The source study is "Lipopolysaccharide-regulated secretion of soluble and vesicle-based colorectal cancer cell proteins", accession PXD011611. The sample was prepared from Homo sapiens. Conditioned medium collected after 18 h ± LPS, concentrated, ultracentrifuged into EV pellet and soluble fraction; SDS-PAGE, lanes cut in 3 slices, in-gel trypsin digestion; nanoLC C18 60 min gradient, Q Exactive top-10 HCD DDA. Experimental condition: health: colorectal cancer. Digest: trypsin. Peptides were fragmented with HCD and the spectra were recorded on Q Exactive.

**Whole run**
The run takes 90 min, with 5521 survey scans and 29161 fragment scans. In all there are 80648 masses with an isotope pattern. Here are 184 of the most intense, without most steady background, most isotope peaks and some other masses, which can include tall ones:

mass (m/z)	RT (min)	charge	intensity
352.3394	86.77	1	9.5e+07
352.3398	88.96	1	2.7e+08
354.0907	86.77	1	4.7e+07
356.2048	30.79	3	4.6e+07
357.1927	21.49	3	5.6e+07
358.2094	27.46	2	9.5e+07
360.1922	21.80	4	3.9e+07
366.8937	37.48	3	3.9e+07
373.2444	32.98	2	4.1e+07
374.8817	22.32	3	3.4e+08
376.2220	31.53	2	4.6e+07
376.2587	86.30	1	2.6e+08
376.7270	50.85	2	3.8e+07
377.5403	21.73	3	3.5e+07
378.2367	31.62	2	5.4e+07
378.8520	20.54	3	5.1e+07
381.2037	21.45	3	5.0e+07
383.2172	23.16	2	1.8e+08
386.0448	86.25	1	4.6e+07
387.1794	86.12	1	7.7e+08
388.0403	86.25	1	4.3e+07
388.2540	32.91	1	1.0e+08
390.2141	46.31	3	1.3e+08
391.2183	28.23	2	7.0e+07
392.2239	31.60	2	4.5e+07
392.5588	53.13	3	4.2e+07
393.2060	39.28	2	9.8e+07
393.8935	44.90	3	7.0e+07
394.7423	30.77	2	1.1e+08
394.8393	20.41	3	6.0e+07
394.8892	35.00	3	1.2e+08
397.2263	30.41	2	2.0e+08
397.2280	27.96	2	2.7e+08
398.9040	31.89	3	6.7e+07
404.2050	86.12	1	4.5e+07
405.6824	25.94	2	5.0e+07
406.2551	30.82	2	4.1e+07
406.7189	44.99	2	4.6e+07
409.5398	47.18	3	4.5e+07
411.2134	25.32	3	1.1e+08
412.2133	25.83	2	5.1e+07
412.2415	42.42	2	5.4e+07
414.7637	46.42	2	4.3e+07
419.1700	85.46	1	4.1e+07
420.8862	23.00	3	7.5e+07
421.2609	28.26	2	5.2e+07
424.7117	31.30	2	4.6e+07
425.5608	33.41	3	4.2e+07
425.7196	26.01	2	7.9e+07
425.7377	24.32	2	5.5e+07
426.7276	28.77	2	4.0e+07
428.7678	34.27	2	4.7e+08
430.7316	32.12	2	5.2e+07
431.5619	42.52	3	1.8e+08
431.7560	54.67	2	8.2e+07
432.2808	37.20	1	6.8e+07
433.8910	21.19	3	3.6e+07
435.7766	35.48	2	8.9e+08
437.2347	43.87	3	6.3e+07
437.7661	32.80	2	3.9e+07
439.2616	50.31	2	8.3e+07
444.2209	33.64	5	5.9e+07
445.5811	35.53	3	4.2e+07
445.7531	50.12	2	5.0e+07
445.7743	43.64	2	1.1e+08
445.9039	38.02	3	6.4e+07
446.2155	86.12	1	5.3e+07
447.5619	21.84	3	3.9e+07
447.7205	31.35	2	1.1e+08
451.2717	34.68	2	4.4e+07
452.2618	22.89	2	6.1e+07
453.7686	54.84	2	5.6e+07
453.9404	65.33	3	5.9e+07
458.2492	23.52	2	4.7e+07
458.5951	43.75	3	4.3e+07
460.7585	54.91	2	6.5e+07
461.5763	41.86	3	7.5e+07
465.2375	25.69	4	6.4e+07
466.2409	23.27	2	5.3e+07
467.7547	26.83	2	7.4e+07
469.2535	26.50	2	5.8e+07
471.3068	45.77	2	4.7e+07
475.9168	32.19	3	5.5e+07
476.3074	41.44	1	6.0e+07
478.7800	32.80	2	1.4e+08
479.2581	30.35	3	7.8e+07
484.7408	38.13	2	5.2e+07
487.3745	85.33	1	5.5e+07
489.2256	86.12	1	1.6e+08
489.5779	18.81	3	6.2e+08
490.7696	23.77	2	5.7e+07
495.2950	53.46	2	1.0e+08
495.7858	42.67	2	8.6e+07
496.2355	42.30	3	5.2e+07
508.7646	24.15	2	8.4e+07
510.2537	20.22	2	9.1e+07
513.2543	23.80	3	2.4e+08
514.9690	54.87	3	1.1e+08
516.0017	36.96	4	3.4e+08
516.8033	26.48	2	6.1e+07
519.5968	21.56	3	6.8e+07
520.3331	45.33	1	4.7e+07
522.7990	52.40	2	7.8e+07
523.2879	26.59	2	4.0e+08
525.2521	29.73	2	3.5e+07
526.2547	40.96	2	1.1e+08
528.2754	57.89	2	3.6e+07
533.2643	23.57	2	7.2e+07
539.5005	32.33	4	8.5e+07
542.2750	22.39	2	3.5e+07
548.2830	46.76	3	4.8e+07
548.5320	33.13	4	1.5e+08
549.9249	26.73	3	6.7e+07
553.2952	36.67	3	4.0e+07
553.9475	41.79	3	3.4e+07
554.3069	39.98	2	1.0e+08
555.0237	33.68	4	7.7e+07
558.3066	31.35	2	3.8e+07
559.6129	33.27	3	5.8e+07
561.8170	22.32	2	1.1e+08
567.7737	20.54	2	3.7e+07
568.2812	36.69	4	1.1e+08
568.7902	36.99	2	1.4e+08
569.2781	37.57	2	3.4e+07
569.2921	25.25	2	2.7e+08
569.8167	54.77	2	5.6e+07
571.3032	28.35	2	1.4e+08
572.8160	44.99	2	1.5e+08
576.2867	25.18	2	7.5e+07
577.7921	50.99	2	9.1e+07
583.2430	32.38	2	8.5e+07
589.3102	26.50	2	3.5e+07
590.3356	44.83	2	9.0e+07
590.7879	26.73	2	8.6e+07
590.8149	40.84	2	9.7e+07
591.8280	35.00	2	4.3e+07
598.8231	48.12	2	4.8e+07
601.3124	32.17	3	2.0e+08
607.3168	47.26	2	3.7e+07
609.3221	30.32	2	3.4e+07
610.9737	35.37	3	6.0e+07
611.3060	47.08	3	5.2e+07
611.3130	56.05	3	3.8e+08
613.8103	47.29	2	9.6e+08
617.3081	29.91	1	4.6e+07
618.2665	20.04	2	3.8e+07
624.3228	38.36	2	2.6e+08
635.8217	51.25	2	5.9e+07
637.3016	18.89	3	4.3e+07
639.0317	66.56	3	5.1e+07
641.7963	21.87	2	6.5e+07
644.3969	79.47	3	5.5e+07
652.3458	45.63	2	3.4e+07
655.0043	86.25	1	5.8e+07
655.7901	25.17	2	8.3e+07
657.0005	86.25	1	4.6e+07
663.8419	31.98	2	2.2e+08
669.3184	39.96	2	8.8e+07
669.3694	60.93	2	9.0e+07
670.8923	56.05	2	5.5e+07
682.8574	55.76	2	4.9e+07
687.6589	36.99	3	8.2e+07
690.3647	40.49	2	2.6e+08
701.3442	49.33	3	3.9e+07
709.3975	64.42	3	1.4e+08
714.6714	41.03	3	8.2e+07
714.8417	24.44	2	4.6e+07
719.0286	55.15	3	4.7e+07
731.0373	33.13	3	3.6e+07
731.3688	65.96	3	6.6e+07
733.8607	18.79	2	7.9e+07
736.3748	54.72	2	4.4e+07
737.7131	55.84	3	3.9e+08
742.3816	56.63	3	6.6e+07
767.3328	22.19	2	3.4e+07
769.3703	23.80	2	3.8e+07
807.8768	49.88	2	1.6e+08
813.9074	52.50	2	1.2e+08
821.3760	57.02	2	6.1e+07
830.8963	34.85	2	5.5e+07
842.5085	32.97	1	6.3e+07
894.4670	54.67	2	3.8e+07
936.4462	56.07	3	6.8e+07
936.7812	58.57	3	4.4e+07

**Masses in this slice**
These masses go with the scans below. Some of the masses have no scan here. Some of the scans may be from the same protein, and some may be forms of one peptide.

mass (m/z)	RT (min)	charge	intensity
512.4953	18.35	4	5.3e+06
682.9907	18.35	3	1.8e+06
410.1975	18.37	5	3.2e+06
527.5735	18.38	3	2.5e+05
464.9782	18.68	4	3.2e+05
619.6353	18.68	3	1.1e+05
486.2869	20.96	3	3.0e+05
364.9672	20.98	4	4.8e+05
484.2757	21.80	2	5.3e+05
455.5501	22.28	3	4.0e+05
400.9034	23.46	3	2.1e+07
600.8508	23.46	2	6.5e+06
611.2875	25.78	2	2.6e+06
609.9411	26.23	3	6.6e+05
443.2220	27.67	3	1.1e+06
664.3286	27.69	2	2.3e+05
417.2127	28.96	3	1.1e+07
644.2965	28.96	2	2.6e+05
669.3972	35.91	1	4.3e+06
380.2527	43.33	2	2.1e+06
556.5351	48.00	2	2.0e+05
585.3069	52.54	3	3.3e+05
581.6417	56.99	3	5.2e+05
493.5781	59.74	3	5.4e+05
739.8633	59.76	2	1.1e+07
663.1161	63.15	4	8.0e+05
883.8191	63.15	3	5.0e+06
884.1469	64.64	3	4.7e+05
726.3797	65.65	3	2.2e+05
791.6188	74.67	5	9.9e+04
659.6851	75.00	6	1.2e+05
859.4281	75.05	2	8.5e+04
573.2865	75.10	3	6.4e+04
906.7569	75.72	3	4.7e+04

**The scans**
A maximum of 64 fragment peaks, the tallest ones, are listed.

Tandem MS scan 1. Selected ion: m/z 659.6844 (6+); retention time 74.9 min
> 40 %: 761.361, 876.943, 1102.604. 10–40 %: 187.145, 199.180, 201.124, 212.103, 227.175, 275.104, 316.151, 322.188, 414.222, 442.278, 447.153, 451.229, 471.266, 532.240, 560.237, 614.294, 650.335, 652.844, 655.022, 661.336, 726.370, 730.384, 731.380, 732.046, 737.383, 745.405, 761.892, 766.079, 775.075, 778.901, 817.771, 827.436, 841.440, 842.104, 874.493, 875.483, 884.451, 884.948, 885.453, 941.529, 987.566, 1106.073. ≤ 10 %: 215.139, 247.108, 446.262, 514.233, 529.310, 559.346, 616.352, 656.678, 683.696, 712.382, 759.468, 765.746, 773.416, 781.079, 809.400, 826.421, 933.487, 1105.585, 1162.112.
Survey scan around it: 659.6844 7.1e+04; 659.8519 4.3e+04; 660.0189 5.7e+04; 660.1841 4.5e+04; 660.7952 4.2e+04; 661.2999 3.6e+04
Sequences that fit:
1. VTLNTVGHHHRPPPHQASVSGIQAELLTFPNSSPGLR via the M+1 peak (65%)
2. VTLN[+0.9840]TVGHHHRPPPHQASVSGIQAELLTFPNSSPGLR (20%)
3. none of these (15%)
Protein: Cadherin-1 (CDH1, P12830)
Peak annotations for the leading candidate:
mz,ion
442.278,y4
529.310,y5 +S
730.384,y7 +NS
827.436,y8 +P
414.222,y8 2+
201.124,b2 +VT
737.383,b21 3+
1162.112,b22 2+ +I
775.075,b22 3+
817.771,b23 3+ +Q
841.440,b24 3+ +A
884.451,b25 3+ +E
712.382,y7-H2O
656.678,prec-NH3 6+

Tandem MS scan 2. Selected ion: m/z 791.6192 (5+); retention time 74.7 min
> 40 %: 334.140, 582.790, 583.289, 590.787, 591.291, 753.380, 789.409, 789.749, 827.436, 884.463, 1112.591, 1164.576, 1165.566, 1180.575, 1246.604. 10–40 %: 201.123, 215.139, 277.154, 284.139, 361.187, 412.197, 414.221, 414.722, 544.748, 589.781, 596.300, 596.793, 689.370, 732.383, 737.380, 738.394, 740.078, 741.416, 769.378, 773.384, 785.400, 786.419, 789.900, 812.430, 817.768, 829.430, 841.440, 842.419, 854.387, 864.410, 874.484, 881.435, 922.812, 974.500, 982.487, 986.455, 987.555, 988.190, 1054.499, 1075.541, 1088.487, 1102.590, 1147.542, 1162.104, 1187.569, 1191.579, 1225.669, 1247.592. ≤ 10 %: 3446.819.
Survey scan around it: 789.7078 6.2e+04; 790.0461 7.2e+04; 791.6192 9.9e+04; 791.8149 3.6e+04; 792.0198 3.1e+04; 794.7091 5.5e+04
Sequences that fit:
1. VTLN[+0.9840]TVGHHHRPPPHQASVSGIQAELLTFPNSSPGLR via the M+1 peak (35%)
2. VTLNTVGHHHRPPPHQASVSGIQAELLTFPNSSPGLR via the M+2 peak (20%)
3. none of these (45%)
Protein: Cadherin-1 (CDH1, P12830), if the peptide is right
Peak annotations for the leading candidate:
mz,ion
827.436,y8
414.221,y8 2+
974.500,y9 +F
1075.541,y10 +T
201.123,b2 +VT
841.440,b15 2+
414.722,y8 2+ M+1

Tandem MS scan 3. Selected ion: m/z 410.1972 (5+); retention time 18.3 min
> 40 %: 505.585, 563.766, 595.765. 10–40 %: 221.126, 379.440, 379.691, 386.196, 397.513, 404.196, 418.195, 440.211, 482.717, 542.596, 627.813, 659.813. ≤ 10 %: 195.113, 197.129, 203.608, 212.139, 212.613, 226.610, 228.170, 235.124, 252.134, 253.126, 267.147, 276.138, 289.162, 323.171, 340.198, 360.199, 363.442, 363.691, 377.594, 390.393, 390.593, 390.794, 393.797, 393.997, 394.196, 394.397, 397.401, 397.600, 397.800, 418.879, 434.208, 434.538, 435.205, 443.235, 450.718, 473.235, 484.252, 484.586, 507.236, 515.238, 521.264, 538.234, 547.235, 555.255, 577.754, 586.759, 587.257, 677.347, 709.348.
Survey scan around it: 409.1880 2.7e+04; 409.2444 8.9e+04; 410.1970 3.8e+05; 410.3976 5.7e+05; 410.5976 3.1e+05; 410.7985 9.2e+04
Sequences that fit:
1. M[+15.9949]KQEPVKPEEGRDM[+15.9949]ANR (90%)
Protein: Transforming protein RhoA (RHOA, P61586)
Peak annotations:
mz,ion
289.162,y2 +NR
360.199,y3 +A
507.236,y4 +M[+15.9949]
418.195,y7 2+ +GRD
482.717,y8 2+ +E
547.235,y9 2+ +E
595.765,y10 2+ +P
397.513,y10 3+
659.813,y11 2+ +K
440.211,y11 3+
709.348,y12 2+ +V
473.235,y12 3+
505.585,y13 3+ +P
276.138,b2 +M[+15.9949]K
404.196,b3 +Q
443.235,y4-CH4SO
386.196,y7-CH4SO 2+
450.718,y8-CH4SO 2+
515.238,y9-CH4SO 2+
538.234,y9-H2O 2+
563.766,y10-CH4SO 2+
586.759,y10-H2O 2+
587.257,y10-NH3 2+
627.813,y11-CH4SO 2+
677.347,y12-CH4SO 2+
212.139,b2-CH4SO
340.198,b3-CH4SO
397.401,prec-CH4SO 5+
197.129,int. PV
228.170,int. VK
397.600,prec-CH4SO 5+ M+1
397.800,prec-CH4SO 5+ M+2

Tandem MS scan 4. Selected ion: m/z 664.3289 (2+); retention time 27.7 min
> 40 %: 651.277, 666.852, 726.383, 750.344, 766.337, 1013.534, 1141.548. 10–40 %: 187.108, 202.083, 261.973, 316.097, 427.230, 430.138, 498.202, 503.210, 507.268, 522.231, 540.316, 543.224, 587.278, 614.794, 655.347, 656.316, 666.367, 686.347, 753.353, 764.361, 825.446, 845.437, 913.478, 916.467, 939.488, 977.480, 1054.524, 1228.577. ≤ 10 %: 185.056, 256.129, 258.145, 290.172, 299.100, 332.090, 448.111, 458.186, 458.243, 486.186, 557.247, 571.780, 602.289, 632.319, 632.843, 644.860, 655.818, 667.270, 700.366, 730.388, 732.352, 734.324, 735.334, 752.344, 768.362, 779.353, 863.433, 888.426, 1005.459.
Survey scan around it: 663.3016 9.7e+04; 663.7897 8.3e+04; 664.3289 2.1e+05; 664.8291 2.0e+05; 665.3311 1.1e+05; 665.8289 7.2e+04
Sequences that fit:
1. VSSDNVADLHE[+14.0157]K (85%)
2. none of these (15%)
Protein: Proteasome subunit beta type-5 (PSMB5, P28074)
Peak annotations:
mz,ion
290.172,y2 +E[+14.0157]K
427.230,y3 +H
540.316,y4 +L
655.347,y5 +D
726.383,y6 +A
825.446,y7 +V
939.488,y8 +N
1054.524,y9 +D
1141.548,y10 +S
1228.577,y11 +S
614.794,y11 2+
187.108,b2 +VS
503.210,b5 +SDN
256.129,b3-H2O
486.186,b5-NH3
655.818,prec-NH3 2+

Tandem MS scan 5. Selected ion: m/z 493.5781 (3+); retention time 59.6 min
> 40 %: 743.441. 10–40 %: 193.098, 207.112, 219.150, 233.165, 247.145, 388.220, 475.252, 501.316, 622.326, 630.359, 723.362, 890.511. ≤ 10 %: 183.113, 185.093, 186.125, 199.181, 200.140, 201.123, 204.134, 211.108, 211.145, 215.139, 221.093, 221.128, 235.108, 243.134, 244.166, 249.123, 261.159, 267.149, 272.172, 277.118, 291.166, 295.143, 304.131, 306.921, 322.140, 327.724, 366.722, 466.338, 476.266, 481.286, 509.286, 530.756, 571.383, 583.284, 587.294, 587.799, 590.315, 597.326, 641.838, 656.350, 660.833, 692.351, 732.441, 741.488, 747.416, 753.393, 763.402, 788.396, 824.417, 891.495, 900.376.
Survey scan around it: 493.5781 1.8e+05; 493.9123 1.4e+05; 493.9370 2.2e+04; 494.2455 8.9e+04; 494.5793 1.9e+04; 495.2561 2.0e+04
Sequences that fit:
1. GYSFSLTTFSPSGK (99%)
Protein: Proteasome subunit alpha type-2 (PSMA2, P25787)
Peak annotations:
mz,ion
204.134,y2 +GK
291.166,y3 +S
388.220,y4 +P
475.252,y5 +S
622.326,y6 +F
723.362,y7 +T
824.417,y8 +T
221.093,b2 +GY
186.125,y2-H2O
193.098,a2
304.131,int. SFS-H2O
322.140,int. SFS

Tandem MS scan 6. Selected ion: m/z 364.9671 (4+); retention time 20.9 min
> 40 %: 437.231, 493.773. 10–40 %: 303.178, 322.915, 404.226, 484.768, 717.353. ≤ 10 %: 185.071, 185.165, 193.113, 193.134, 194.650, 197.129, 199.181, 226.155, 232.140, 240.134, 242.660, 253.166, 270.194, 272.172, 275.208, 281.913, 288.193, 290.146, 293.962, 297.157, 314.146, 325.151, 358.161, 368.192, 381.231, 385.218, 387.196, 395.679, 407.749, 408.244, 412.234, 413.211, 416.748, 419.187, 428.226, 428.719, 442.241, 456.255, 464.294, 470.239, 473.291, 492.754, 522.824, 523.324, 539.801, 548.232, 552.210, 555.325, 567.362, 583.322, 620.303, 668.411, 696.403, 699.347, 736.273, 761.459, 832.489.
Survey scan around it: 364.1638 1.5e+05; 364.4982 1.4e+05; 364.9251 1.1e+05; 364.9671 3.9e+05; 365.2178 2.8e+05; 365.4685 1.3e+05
Sequences that fit:
1. AANGVVLATEKKQK (90%)
Protein: Proteasome subunit alpha type-2 (PSMA2, P25787)
Peak annotations:
mz,ion
761.459,y6
381.231,y6 2+
832.489,y7 +A
416.748,y7 2+
473.291,y8 2+ +L
522.824,y9 2+ +V
314.146,b4
413.211,b5 +V
696.403,b8 +VLA
385.218,a5
668.411,a8
523.324,y9 2+ M+1

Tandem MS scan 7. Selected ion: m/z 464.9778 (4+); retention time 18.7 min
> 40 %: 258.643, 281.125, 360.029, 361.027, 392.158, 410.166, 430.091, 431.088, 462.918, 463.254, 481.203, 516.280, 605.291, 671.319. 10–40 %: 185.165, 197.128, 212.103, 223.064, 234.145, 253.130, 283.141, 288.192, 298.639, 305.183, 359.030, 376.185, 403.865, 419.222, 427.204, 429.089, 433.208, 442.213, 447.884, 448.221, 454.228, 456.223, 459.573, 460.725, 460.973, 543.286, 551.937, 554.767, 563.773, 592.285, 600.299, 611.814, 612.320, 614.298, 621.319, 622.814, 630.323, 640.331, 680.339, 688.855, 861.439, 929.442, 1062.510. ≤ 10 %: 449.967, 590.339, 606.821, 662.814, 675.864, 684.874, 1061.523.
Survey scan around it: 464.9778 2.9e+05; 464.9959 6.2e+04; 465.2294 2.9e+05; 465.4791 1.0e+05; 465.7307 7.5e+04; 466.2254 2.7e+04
Sequences that fit:
1. HE[+14.0157]EAPGHRPTTNPNASK (85%)
2. none of these (15%)
Protein: Cysteine and glycine-rich protein 1 (CSRP1, P21291)
Peak annotations:
mz,ion
234.145,y2 +SK
305.183,y3 +A
419.222,y4 +N
516.280,y5 +P
258.643,y5 2+
630.323,y6 +N
543.286,y10 2+
611.814,y11 2+ +H
640.331,y12 2+ +G
688.855,y13 2+ +P
459.573,y13 3+
281.125,b2 +HE[+14.0157]
410.166,b3 +E
481.203,b4 +A
563.773,b10 2+
376.185,b10 3+
614.298,b11 2+ +T
671.319,b12 2+ +N
447.884,b12 3+
612.320,y6-H2O
680.339,y13-NH3 2+
392.158,b3-H2O
554.767,b10-H2O 2+
605.291,b11-H2O 2+
662.814,b12-NH3 2+
253.130,a2
460.725,prec-NH3 4+
212.103,int. NP
283.141,int. PNA
448.221,b12 3+ M+1
460.973,prec-NH3 4+ M+1

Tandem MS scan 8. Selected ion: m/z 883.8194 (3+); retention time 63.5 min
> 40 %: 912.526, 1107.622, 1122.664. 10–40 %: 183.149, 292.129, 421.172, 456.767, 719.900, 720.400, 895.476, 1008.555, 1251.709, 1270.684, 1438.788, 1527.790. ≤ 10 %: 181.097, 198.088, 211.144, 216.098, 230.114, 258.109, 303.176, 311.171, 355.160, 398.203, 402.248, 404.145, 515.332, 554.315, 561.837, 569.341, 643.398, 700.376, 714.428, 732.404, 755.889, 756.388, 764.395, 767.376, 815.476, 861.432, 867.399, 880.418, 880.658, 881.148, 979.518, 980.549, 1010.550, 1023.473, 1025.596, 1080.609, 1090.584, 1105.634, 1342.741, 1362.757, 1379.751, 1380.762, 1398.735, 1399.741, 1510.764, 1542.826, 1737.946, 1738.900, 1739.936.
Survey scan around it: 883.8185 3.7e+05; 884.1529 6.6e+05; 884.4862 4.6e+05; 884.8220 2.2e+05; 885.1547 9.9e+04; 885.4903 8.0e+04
Sequences that fit:
1. KLAQQYYLVYQEPIPTAQLVQR (99%)
Protein: Proteasome subunit alpha type-2 (PSMA2, P25787)
Peak annotations:
mz,ion
303.176,y2 +QR
402.248,y3 +V
515.332,y4 +L
643.398,y5 +Q
714.428,y6 +A
815.476,y7 +T
912.526,y8 +P
456.767,y8 2+
1122.664,y10 +PI
561.837,y10 2+
1251.709,y11 +E
1542.826,y13 +YQ
569.341,b5
732.404,b6 +Y
895.476,b7 +Y
1008.555,b8 +L
1107.622,b9 +V
554.315,b9 2+
1270.684,b10 +Y
1398.735,b11 +Q
1527.790,b12 +E
764.395,b12 2+
1105.634,y10-NH3
1090.584,b9-NH3
1510.764,b12-NH3
755.889,b12-NH3 2+
183.149,int. PI-CO
211.144,int. PI
230.114,int. QE-CO
258.109,int. QE
292.129,int. QY
355.160,int. QEP
398.203,int. PTAQ
421.172,int. YQE
1399.741,b11 M+1

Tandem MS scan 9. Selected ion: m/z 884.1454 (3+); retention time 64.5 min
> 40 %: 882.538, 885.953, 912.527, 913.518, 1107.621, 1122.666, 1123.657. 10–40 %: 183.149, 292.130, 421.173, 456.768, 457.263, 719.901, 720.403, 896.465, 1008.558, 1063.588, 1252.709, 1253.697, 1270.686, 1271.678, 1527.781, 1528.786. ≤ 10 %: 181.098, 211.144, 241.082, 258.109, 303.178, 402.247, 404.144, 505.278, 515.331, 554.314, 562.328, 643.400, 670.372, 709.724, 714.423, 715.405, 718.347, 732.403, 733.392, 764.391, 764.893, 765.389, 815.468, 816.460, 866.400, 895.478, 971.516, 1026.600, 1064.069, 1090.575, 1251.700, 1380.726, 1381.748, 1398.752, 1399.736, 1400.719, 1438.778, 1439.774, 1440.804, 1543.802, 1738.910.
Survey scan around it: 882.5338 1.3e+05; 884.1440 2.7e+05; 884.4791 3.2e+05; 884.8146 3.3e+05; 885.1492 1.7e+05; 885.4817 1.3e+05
Sequences that fit:
1. KLAQQYYLVYQEPIPTAQ[+0.9840]LVQR (45%)
2. KLAQQYYLVYQ[+0.9840]EPIPTAQLVQR (5%)
3. none of these (50%)
Protein: Proteasome subunit alpha type-2 (PSMA2, P25787), if the peptide is right
Peak annotations for the leading candidate:
mz,ion
303.178,y2 +QR
402.247,y3 +V
515.331,y4 +L
715.405,y6 +AQ[+0.9840]
816.460,y7 +T
913.518,y8 +P
457.263,y8 2+
1026.600,y9 +I
1123.657,y10 +P
562.328,y10 2+
1252.709,y11 +E
1380.726,y12 +Q
1543.802,y13 +Y
732.403,b6
895.478,b7 +Y
1008.558,b8 +L
1107.621,b9 +V
554.314,b9 2+
1270.686,b10 +Y
1398.752,b11 +Q
1527.781,b12 +E
764.391,b12 2+
505.278,y9-NH3 2+
1738.910,y15-NH3
1090.575,b9-NH3
183.149,int. PI-CO
211.144,int. PI
258.109,int. QE
292.130,int. QY
421.173,int. YQE
1528.786,b12 M+1

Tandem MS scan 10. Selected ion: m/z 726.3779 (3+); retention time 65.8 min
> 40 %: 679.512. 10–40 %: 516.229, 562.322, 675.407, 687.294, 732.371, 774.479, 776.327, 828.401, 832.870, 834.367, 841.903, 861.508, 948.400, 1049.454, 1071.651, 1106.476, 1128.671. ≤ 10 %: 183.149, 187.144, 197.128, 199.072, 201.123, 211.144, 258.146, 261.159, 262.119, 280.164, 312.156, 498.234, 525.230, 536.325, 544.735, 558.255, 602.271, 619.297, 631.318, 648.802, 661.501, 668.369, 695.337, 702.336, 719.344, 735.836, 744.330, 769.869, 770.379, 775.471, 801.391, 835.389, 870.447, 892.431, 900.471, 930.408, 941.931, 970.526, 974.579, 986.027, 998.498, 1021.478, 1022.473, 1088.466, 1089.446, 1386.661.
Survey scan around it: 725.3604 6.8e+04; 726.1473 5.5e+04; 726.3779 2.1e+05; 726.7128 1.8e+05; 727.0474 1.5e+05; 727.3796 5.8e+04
Sequences that fit:
1. RE[+14.0157]EEEFNTGPLSVLTQSVK (25%)
2. REE[+14.0157]EEFNTGPLSVLTQSVK (25%)
3. REEE[+14.0157]EFNTGPLSVLTQSVK (25%)
4. R[+14.0157]EEEEFNTGPLSVLTQSVK (5%)
Protein: Small nuclear ribonucleoprotein Sm D2 (SNRPD2, P62316)
Peak annotations for the leading candidate:
mz,ion
562.322,y5
675.407,y6 +L
774.479,y7 +V
861.508,y8 +S
974.579,y9 +L
1071.651,y10 +P
536.325,y10 2+
1128.671,y11 +G
558.255,b4
687.294,b5 +E
834.367,b6 +F
948.400,b7 +N
1049.454,b8 +T
525.230,b8 2+
1106.476,b9 +G
602.271,b10 2+ +P
702.336,b12 2+ +LS
930.408,b7-H2O
516.229,b8-H2O 2+
1088.466,b9-H2O
1089.446,b9-NH3
544.735,b9-H2O 2+
183.149,int. PL-CO
201.123,int. LS
211.144,int. PL
262.119,int. FN

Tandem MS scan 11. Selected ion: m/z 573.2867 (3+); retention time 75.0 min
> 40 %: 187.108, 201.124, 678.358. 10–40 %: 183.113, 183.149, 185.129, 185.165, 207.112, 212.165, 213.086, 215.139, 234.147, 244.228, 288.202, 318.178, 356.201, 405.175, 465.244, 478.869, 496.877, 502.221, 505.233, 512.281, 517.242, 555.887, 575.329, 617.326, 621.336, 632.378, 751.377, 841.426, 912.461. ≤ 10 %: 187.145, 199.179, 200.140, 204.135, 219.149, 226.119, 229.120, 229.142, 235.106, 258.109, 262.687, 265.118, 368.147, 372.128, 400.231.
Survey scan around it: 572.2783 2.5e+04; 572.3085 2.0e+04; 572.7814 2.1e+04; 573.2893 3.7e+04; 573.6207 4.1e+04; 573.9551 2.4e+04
Sequences that fit:
1. LSIEDFTAYGGVFGNK (90%)
Protein: V-type proton ATPase subunit S1 (ATP6AP1, Q15904)
Peak annotations:
mz,ion
318.178,y3 +GNK
465.244,y4 +F
621.336,y6 +GV
678.358,y7 +G
841.426,y8 +Y
912.461,y9 +A
201.124,b2 +LS
183.113,b2-H2O
505.233,int. IEDF

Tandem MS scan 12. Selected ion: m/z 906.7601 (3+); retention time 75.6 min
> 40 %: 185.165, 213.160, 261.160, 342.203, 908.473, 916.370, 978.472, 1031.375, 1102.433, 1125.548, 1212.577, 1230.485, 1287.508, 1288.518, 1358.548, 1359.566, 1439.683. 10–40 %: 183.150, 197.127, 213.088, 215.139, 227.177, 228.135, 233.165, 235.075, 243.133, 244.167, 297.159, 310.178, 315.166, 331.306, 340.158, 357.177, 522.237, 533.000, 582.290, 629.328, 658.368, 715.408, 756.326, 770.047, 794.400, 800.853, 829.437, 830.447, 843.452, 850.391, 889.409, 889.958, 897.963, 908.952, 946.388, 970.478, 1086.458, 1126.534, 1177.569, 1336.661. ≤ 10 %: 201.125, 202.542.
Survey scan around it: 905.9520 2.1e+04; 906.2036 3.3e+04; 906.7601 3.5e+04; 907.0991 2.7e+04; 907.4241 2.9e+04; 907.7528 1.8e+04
Sequences that fit:
1. VIEINPYLLGTM[+15.9949]AGGAADC[+57.0215]SFW[+31.9898]ER (40%)
2. none of these (60%)
Protein: Proteasome subunit beta type-5 (PSMB5, P28074), if the peptide is right
Peak annotations:
mz,ion
522.237,y3 +W[+31.9898]ER
756.326,y5 +SF
916.370,y6 +C[+57.0215]
1031.375,y7 +D
1102.433,y8 +A
1230.485,y10 +GA
1287.508,y11 +G
1358.548,y12 +A
213.160,b2 +VI
342.203,b3 +E
829.437,b7
185.165,a2
357.177,int. EIN
1288.518,y11 M+1

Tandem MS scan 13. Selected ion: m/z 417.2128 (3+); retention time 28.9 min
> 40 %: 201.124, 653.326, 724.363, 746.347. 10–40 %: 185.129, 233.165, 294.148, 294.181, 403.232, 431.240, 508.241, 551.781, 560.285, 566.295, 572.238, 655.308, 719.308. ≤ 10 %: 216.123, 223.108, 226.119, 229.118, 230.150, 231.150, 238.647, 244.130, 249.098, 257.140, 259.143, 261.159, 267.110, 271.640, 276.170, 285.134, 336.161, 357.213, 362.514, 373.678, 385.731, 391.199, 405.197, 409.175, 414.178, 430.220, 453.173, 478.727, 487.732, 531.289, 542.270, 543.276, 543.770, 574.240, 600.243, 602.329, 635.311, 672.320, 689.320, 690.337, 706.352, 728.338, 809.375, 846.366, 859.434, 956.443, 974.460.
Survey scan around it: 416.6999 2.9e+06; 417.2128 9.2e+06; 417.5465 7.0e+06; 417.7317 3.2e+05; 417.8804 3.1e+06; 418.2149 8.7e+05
Sequences that fit:
1. FKDLGEEHFK (99%)
Protein: Albumin (ALB, P02769, Bos taurus), a common contaminant
Peak annotations:
mz,ion
294.181,y2 +FK
431.240,y3 +H
216.123,y3 2+
560.285,y4 +E
689.320,y5 +E
746.347,y6 +G
373.678,y6 2+
859.434,y7 +L
430.220,y7 2+
974.460,y8 +D
487.732,y8 2+
551.781,y9 2+ +K
276.170,b2 +FK
391.199,b3 +D
690.337,b6 +LGE
956.443,b8 +EH
478.727,b8 2+
542.270,y4-H2O
271.640,y4-H2O 2+
336.161,y5-H2O 2+
728.338,y6-H2O
259.143,b2-NH3
244.130,b4-NH3 2+
357.213,int. KDL
414.178,int. EHF
453.173,int. GEEH

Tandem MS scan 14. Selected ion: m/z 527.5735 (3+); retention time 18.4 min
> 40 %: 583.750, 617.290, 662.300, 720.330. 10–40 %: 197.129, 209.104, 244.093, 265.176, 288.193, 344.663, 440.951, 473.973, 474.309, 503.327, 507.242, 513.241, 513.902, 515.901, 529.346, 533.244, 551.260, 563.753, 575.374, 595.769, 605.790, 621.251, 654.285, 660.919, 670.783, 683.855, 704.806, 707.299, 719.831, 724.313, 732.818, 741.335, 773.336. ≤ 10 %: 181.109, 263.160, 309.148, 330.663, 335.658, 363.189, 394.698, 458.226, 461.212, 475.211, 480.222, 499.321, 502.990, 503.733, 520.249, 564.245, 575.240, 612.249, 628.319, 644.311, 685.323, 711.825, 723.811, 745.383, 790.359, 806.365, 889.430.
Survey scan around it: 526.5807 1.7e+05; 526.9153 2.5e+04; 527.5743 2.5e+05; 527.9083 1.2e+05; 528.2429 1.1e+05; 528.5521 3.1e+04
Sequences that fit:
1. VGTR[+0.9840]C[+57.0215]C[+57.0215]TKPESER (90%)
Protein: Albumin (ALB, P02769, Bos taurus), a common contaminant
Peak annotations:
mz,ion
617.290,y5
309.148,y5 2+
745.383,y6 +K
503.733,y8 2+ +C[+57.0215]T
583.750,y9 2+ +C[+57.0215]
741.335,y12 2+ +GTR[+0.9840]
595.769,b10 2+
575.240,y9-NH3 2+
732.818,y12-NH3 2+

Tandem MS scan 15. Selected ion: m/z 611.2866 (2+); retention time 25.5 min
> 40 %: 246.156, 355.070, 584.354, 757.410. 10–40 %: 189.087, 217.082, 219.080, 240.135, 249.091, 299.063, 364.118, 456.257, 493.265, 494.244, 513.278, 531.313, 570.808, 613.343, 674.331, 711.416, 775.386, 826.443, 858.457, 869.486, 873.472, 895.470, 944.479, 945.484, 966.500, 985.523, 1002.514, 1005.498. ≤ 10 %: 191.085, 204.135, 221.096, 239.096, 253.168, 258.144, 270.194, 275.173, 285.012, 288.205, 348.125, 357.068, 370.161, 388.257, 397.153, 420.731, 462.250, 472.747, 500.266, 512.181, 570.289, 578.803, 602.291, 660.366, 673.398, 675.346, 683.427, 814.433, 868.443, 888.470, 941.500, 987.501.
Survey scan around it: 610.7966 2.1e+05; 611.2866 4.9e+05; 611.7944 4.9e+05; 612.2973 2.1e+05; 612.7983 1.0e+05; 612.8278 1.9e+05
Sequences that fit:
1. SEM[+15.9949]TPEE[+14.0157]LQK (80%)
2. SEM[+15.9949]TPE[+14.0157]ELQK (5%)
Protein: Small nuclear ribonucleoprotein Sm D2 (SNRPD2, P62316)
Peak annotations for the leading candidate:
mz,ion
275.173,y2 +QK
388.257,y3 +L
531.313,y4 +E[+14.0157]
757.410,y6 +PE
858.457,y7 +T
1005.498,y8 +M[+15.9949]
217.082,b2 +SE
364.118,b3 +M[+15.9949]
258.144,y2-NH3
420.731,y7-H2O 2+
941.500,y8-CH4SO
494.244,y8-H2O 2+
189.087,a2
370.161,int. PEE[+14.0157]

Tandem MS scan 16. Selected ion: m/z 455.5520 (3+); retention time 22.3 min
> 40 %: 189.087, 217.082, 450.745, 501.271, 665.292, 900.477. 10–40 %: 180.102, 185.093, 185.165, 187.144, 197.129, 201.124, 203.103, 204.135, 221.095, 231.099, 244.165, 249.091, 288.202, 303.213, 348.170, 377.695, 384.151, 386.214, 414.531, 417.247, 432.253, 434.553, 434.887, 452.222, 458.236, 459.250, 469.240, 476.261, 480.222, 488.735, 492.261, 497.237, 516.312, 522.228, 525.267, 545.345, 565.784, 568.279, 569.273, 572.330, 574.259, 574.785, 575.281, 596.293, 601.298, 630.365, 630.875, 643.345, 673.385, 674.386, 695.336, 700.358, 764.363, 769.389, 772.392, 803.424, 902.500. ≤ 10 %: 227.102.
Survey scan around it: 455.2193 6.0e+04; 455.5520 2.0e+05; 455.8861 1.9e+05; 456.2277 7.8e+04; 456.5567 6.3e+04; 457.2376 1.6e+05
Sequences that fit:
1. SEM[+15.9949]TPEELQ[+0.9840]KR (99%)
Protein: Small nuclear ribonucleoprotein Sm D2 (SNRPD2, P62316)
Peak annotations:
mz,ion
303.213,y2 +KR
432.253,y3 +Q[+0.9840]
545.345,y4 +L
674.386,y5 +E
803.424,y6 +E
900.477,y7 +P
450.745,y7 2+
501.271,y8 2+ +T
574.785,y9 2+ +M[+15.9949]
217.082,b2 +SE
492.261,y8-H2O 2+
565.784,y9-H2O 2+
189.087,a2

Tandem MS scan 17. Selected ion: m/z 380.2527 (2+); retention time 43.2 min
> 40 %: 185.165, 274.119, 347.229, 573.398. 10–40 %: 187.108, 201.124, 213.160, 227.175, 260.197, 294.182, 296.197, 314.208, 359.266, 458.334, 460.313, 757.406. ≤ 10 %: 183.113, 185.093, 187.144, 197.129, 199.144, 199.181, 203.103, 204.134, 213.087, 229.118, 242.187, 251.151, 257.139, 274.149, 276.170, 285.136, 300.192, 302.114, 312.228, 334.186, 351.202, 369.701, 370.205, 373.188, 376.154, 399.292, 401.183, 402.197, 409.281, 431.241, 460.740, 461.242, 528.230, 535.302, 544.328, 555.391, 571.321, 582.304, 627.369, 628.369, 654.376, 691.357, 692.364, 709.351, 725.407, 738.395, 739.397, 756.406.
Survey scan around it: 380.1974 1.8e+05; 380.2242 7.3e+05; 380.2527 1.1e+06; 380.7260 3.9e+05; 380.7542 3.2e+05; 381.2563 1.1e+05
Sequences that fit: not identified

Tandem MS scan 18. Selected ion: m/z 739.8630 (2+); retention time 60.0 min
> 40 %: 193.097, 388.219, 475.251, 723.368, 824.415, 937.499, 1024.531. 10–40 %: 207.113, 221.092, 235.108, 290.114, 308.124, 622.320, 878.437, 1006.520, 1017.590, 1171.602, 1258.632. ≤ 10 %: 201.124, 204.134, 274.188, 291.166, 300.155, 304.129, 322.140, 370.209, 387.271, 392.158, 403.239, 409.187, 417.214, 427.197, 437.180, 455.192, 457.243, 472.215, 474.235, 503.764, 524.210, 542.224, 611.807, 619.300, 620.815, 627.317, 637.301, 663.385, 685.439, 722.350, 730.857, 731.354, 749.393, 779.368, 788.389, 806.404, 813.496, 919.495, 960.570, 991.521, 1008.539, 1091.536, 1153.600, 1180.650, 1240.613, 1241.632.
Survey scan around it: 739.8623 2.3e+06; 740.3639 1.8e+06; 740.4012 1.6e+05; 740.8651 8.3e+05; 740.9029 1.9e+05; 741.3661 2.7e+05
The same neutral mass as scan 5, in a different charge state and at about the same time. Recurring here: that scan's b2, y2, y3, y4, y5, y6, y7 and y8.
Sequences that fit:
1. GYSFSLTTFSPSGK (99%)
Protein: Proteasome subunit alpha type-2 (PSMA2, P25787)
Peak annotations:
mz,ion
204.134,y2 +GK
291.166,y3 +S
388.219,y4 +P
475.251,y5 +S
622.320,y6 +F
723.368,y7 +T
824.415,y8 +T
937.499,y9 +L
1024.531,y10 +S
1171.602,y11 +F
1258.632,y12 +S
221.092,b2 +GY
308.124,b3 +S
455.192,b4 +F
542.224,b5 +S
370.209,y4-H2O
457.243,y5-H2O
806.404,y8-H2O
919.495,y9-H2O
1006.520,y10-H2O
503.764,y10-H2O 2+
1240.613,y12-H2O
620.815,y12-H2O 2+
290.114,b3-H2O
437.180,b4-H2O
524.210,b5-H2O
637.301,b6-H2O
193.097,a2
427.197,a4
730.857,prec-H2O 2+
731.354,prec-NH3 2+
201.124,int. SL
207.113,int. SF-CO
235.108,int. SF
304.129,int. SFS-H2O
322.140,int. SFS
Probable co-eluting peptide: LGEYGFQNALIVR [z=2] - y2 274.188, b3 300.155, y3 387.271, y6 685.439, y7 813.496, y9 1017.590, y10 1180.650

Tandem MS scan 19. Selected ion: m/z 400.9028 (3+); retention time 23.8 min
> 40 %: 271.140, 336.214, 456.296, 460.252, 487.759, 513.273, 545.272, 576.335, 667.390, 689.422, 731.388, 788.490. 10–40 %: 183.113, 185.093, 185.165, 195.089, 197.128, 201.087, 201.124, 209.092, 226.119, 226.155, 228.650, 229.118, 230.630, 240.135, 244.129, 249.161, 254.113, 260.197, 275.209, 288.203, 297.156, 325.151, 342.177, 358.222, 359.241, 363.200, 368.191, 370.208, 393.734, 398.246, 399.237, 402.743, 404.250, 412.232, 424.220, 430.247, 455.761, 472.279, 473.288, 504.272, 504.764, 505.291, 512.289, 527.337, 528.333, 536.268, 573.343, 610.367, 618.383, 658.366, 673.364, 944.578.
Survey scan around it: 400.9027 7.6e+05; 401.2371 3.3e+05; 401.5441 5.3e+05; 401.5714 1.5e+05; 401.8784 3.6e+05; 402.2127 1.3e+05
Sequences that fit:
1. AANGVVLATEKK (99%)
Protein: Proteasome subunit alpha type-2 (PSMA2, P25787)
Peak annotations:
mz,ion
275.209,y2 +KK
404.250,y3 +E
576.335,y5 +AT
689.422,y6 +L
788.490,y7 +V
944.578,y9 +GV
512.289,b6
271.140,int. NGV
342.177,int. ANGV
370.208,int. NGVV

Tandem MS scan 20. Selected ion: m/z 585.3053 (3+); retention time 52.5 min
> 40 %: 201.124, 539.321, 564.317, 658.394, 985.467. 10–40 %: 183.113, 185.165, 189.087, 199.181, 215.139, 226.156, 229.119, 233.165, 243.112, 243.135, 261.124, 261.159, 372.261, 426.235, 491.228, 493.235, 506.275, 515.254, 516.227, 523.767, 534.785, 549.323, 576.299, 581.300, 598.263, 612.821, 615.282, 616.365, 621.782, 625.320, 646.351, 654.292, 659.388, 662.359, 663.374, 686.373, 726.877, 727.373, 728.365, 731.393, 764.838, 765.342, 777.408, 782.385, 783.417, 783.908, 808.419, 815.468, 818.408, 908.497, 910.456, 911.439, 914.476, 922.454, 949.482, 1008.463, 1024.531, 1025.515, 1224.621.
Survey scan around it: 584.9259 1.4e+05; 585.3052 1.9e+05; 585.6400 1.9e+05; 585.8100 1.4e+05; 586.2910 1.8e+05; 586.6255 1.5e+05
Sequences that fit:
1. TSLEVSLLEKYPC[+57.0215]SK (99%)
Protein: Proteasome assembly chaperone 1 (PSMG1, O95456)
Peak annotations:
mz,ion
491.228,y4
654.292,y5 +Y
782.385,y6 +K
911.439,y7 +E
1224.621,y10 +SLL
612.821,y10 2+
662.359,y11 2+ +V
726.877,y12 2+ +E
783.417,y13 2+ +L
189.087,b2 +TS
818.408,y14-NH3 2+
727.373,y12 2+ M+1

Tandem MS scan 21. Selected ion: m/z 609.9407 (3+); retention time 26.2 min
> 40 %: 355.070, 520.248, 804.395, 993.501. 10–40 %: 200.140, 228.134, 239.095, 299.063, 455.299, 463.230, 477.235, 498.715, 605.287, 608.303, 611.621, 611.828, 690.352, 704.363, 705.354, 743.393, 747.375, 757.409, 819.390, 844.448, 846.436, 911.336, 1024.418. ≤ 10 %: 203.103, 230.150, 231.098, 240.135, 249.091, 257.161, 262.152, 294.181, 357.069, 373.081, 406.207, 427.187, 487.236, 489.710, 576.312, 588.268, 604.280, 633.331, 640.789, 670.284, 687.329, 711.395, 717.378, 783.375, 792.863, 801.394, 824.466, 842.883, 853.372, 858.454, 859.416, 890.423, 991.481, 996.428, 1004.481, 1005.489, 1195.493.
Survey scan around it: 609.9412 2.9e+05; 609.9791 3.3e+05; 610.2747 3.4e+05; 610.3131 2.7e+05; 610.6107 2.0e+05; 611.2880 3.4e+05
Sequences that fit: unknown

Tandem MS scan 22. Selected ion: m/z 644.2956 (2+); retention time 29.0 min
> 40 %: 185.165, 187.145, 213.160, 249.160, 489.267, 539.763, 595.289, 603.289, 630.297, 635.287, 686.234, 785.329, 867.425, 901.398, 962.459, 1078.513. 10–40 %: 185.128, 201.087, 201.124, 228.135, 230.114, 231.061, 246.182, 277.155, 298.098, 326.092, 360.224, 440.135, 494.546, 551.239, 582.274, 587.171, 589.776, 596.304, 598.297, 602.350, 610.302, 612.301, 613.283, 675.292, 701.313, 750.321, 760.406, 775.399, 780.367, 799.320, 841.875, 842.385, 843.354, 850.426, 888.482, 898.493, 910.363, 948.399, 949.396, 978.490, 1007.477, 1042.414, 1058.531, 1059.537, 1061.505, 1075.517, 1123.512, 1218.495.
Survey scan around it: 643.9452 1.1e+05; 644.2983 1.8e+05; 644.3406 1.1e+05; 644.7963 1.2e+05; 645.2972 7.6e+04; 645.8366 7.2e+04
Sequences that fit:
1. [+27.9949]-HC[+57.0215]NM[+15.9949]VLENVK (85%)
2. none of these (15%)
Protein: Small nuclear ribonucleoprotein Sm D2 (SNRPD2, P62316)
Peak annotations:
mz,ion
246.182,y2 +VK
360.224,y3 +N
489.267,y4 +E
602.350,y5 +L
326.092,b2 +[+27.9949]-HC[+57.0215]
440.135,b3 +N
587.171,b4 +M[+15.9949]
686.234,b5 +V
799.320,b6 +L
1042.414,b8 +EN
1058.531,y9-CH4SO
910.363,b7-H2O
298.098,a2
635.287,prec-H2O 2+
1059.537,y9-CH4SO M+1

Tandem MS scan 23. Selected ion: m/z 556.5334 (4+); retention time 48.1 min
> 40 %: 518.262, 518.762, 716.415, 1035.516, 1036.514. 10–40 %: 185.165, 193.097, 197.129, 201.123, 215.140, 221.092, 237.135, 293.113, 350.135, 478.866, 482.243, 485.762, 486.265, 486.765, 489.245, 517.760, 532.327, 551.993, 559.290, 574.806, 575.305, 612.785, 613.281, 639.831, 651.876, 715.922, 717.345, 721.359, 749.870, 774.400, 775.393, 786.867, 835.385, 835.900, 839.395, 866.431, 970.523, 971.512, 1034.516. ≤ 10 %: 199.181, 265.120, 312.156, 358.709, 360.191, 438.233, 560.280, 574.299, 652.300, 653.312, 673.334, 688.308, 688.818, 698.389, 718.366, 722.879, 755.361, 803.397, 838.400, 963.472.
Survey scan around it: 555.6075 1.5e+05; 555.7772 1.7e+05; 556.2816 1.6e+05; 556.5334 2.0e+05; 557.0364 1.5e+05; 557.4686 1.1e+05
Sequences that fit:
1. HVTDYKTSESTGSLPSPFLR via the M+1 peak (40%)
2. none of these (60%)
Protein: Proteasome assembly chaperone 1 (PSMG1, O95456), if the peptide is right
Peak annotations:
mz,ion
532.327,y4
716.415,y6 +PS
358.709,y6 2+
237.135,b2 +HV
698.389,y6-H2O
1034.516,y19-NH3 2+
688.308,b13-H2O 2+

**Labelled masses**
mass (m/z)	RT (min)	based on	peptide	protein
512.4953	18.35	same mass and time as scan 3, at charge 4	M[+15.9949]KQEPVKPEEGRDM[+15.9949]ANR	RHOA
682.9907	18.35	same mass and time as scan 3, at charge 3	M[+15.9949]KQEPVKPEEGRDM[+15.9949]ANR	RHOA
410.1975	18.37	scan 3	M[+15.9949]KQEPVKPEEGRDM[+15.9949]ANR	RHOA
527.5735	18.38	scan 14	VGTR[+0.9840]C[+57.0215]C[+57.0215]TKPESER	ALB of Bos taurus, a contaminant
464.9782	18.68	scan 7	HE[+14.0157]EAPGHRPTTNPNASK	CSRP1
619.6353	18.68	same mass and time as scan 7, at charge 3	HE[+14.0157]EAPGHRPTTNPNASK	CSRP1
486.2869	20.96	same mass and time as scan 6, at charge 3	AANGVVLATEKKQK	PSMA2
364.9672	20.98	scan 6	AANGVVLATEKKQK	PSMA2
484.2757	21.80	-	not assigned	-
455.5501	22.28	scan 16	SEM[+15.9949]TPEELQ[+0.9840]KR	SNRPD2
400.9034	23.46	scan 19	AANGVVLATEKK	PSMA2
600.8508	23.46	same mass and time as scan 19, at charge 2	AANGVVLATEKK	PSMA2
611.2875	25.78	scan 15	SEM[+15.9949]TPEE[+14.0157]LQK (site uncertain)	SNRPD2
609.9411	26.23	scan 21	not assigned	-
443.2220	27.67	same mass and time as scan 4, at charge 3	VSSDNVADLHE[+14.0157]K	PSMB5
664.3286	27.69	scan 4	VSSDNVADLHE[+14.0157]K	PSMB5
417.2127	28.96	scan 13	FKDLGEEHFK	ALB of Bos taurus, a contaminant
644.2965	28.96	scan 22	[+27.9949]-HC[+57.0215]NM[+15.9949]VLENVK	SNRPD2
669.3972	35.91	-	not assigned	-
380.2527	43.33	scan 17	not assigned	-
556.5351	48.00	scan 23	HVTDYKTSESTGSLPSPFLR via the M+1 peak (only a guess)	PSMG1, if the peptide is right
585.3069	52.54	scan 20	TSLEVSLLEKYPC[+57.0215]SK	PSMG1
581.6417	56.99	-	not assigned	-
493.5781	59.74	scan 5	GYSFSLTTFSPSGK	PSMA2
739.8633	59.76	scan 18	GYSFSLTTFSPSGK	PSMA2
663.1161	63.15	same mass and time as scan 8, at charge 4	KLAQQYYLVYQEPIPTAQLVQR	PSMA2
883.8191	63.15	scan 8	KLAQQYYLVYQEPIPTAQLVQR	PSMA2
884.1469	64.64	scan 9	KLAQQYYLVYQEPIPTAQ[+0.9840]LVQR (only a guess)	PSMA2, if the peptide is right
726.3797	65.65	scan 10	RE[+14.0157]EEEFNTGPLSVLTQSVK (site uncertain)	SNRPD2
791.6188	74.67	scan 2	VTLN[+0.9840]TVGHHHRPPPHQASVSGIQAELLTFPNSSPGLR via the M+1 peak (only a guess)	CDH1, if the peptide is right
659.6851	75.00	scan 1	VTLNTVGHHHRPPPHQASVSGIQAELLTFPNSSPGLR via the M+1 peak (uncertain)	CDH1
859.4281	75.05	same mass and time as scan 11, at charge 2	LSIEDFTAYGGVFGNK	ATP6AP1
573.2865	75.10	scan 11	LSIEDFTAYGGVFGNK	ATP6AP1
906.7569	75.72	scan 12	VIEINPYLLGTM[+15.9949]AGGAADC[+57.0215]SFW[+31.9898]ER (only a guess)	PSMB5, if the peptide is right

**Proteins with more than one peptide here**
- Scans 5, 6, 8, 18 and 19: 4 peptides of Proteasome subunit alpha type-2 (PSMA2, P25787). These scans cover residues 5-18, 40-53 and 92-113 of its 234 residues. Scan 9 may belong here too.
- Scans 10, 15, 16 and 22: 4 peptides of Small nuclear ribonucleoprotein Sm D2 (SNRPD2, P62316). These scans cover residues 9-37 and 62-71 of its 118 residues.
- Scans 13 and 14: 2 peptides of Albumin (ALB, P02769, Bos taurus), a common contaminant. These scans cover residues 35-44 and 456-468 of its 607 residues.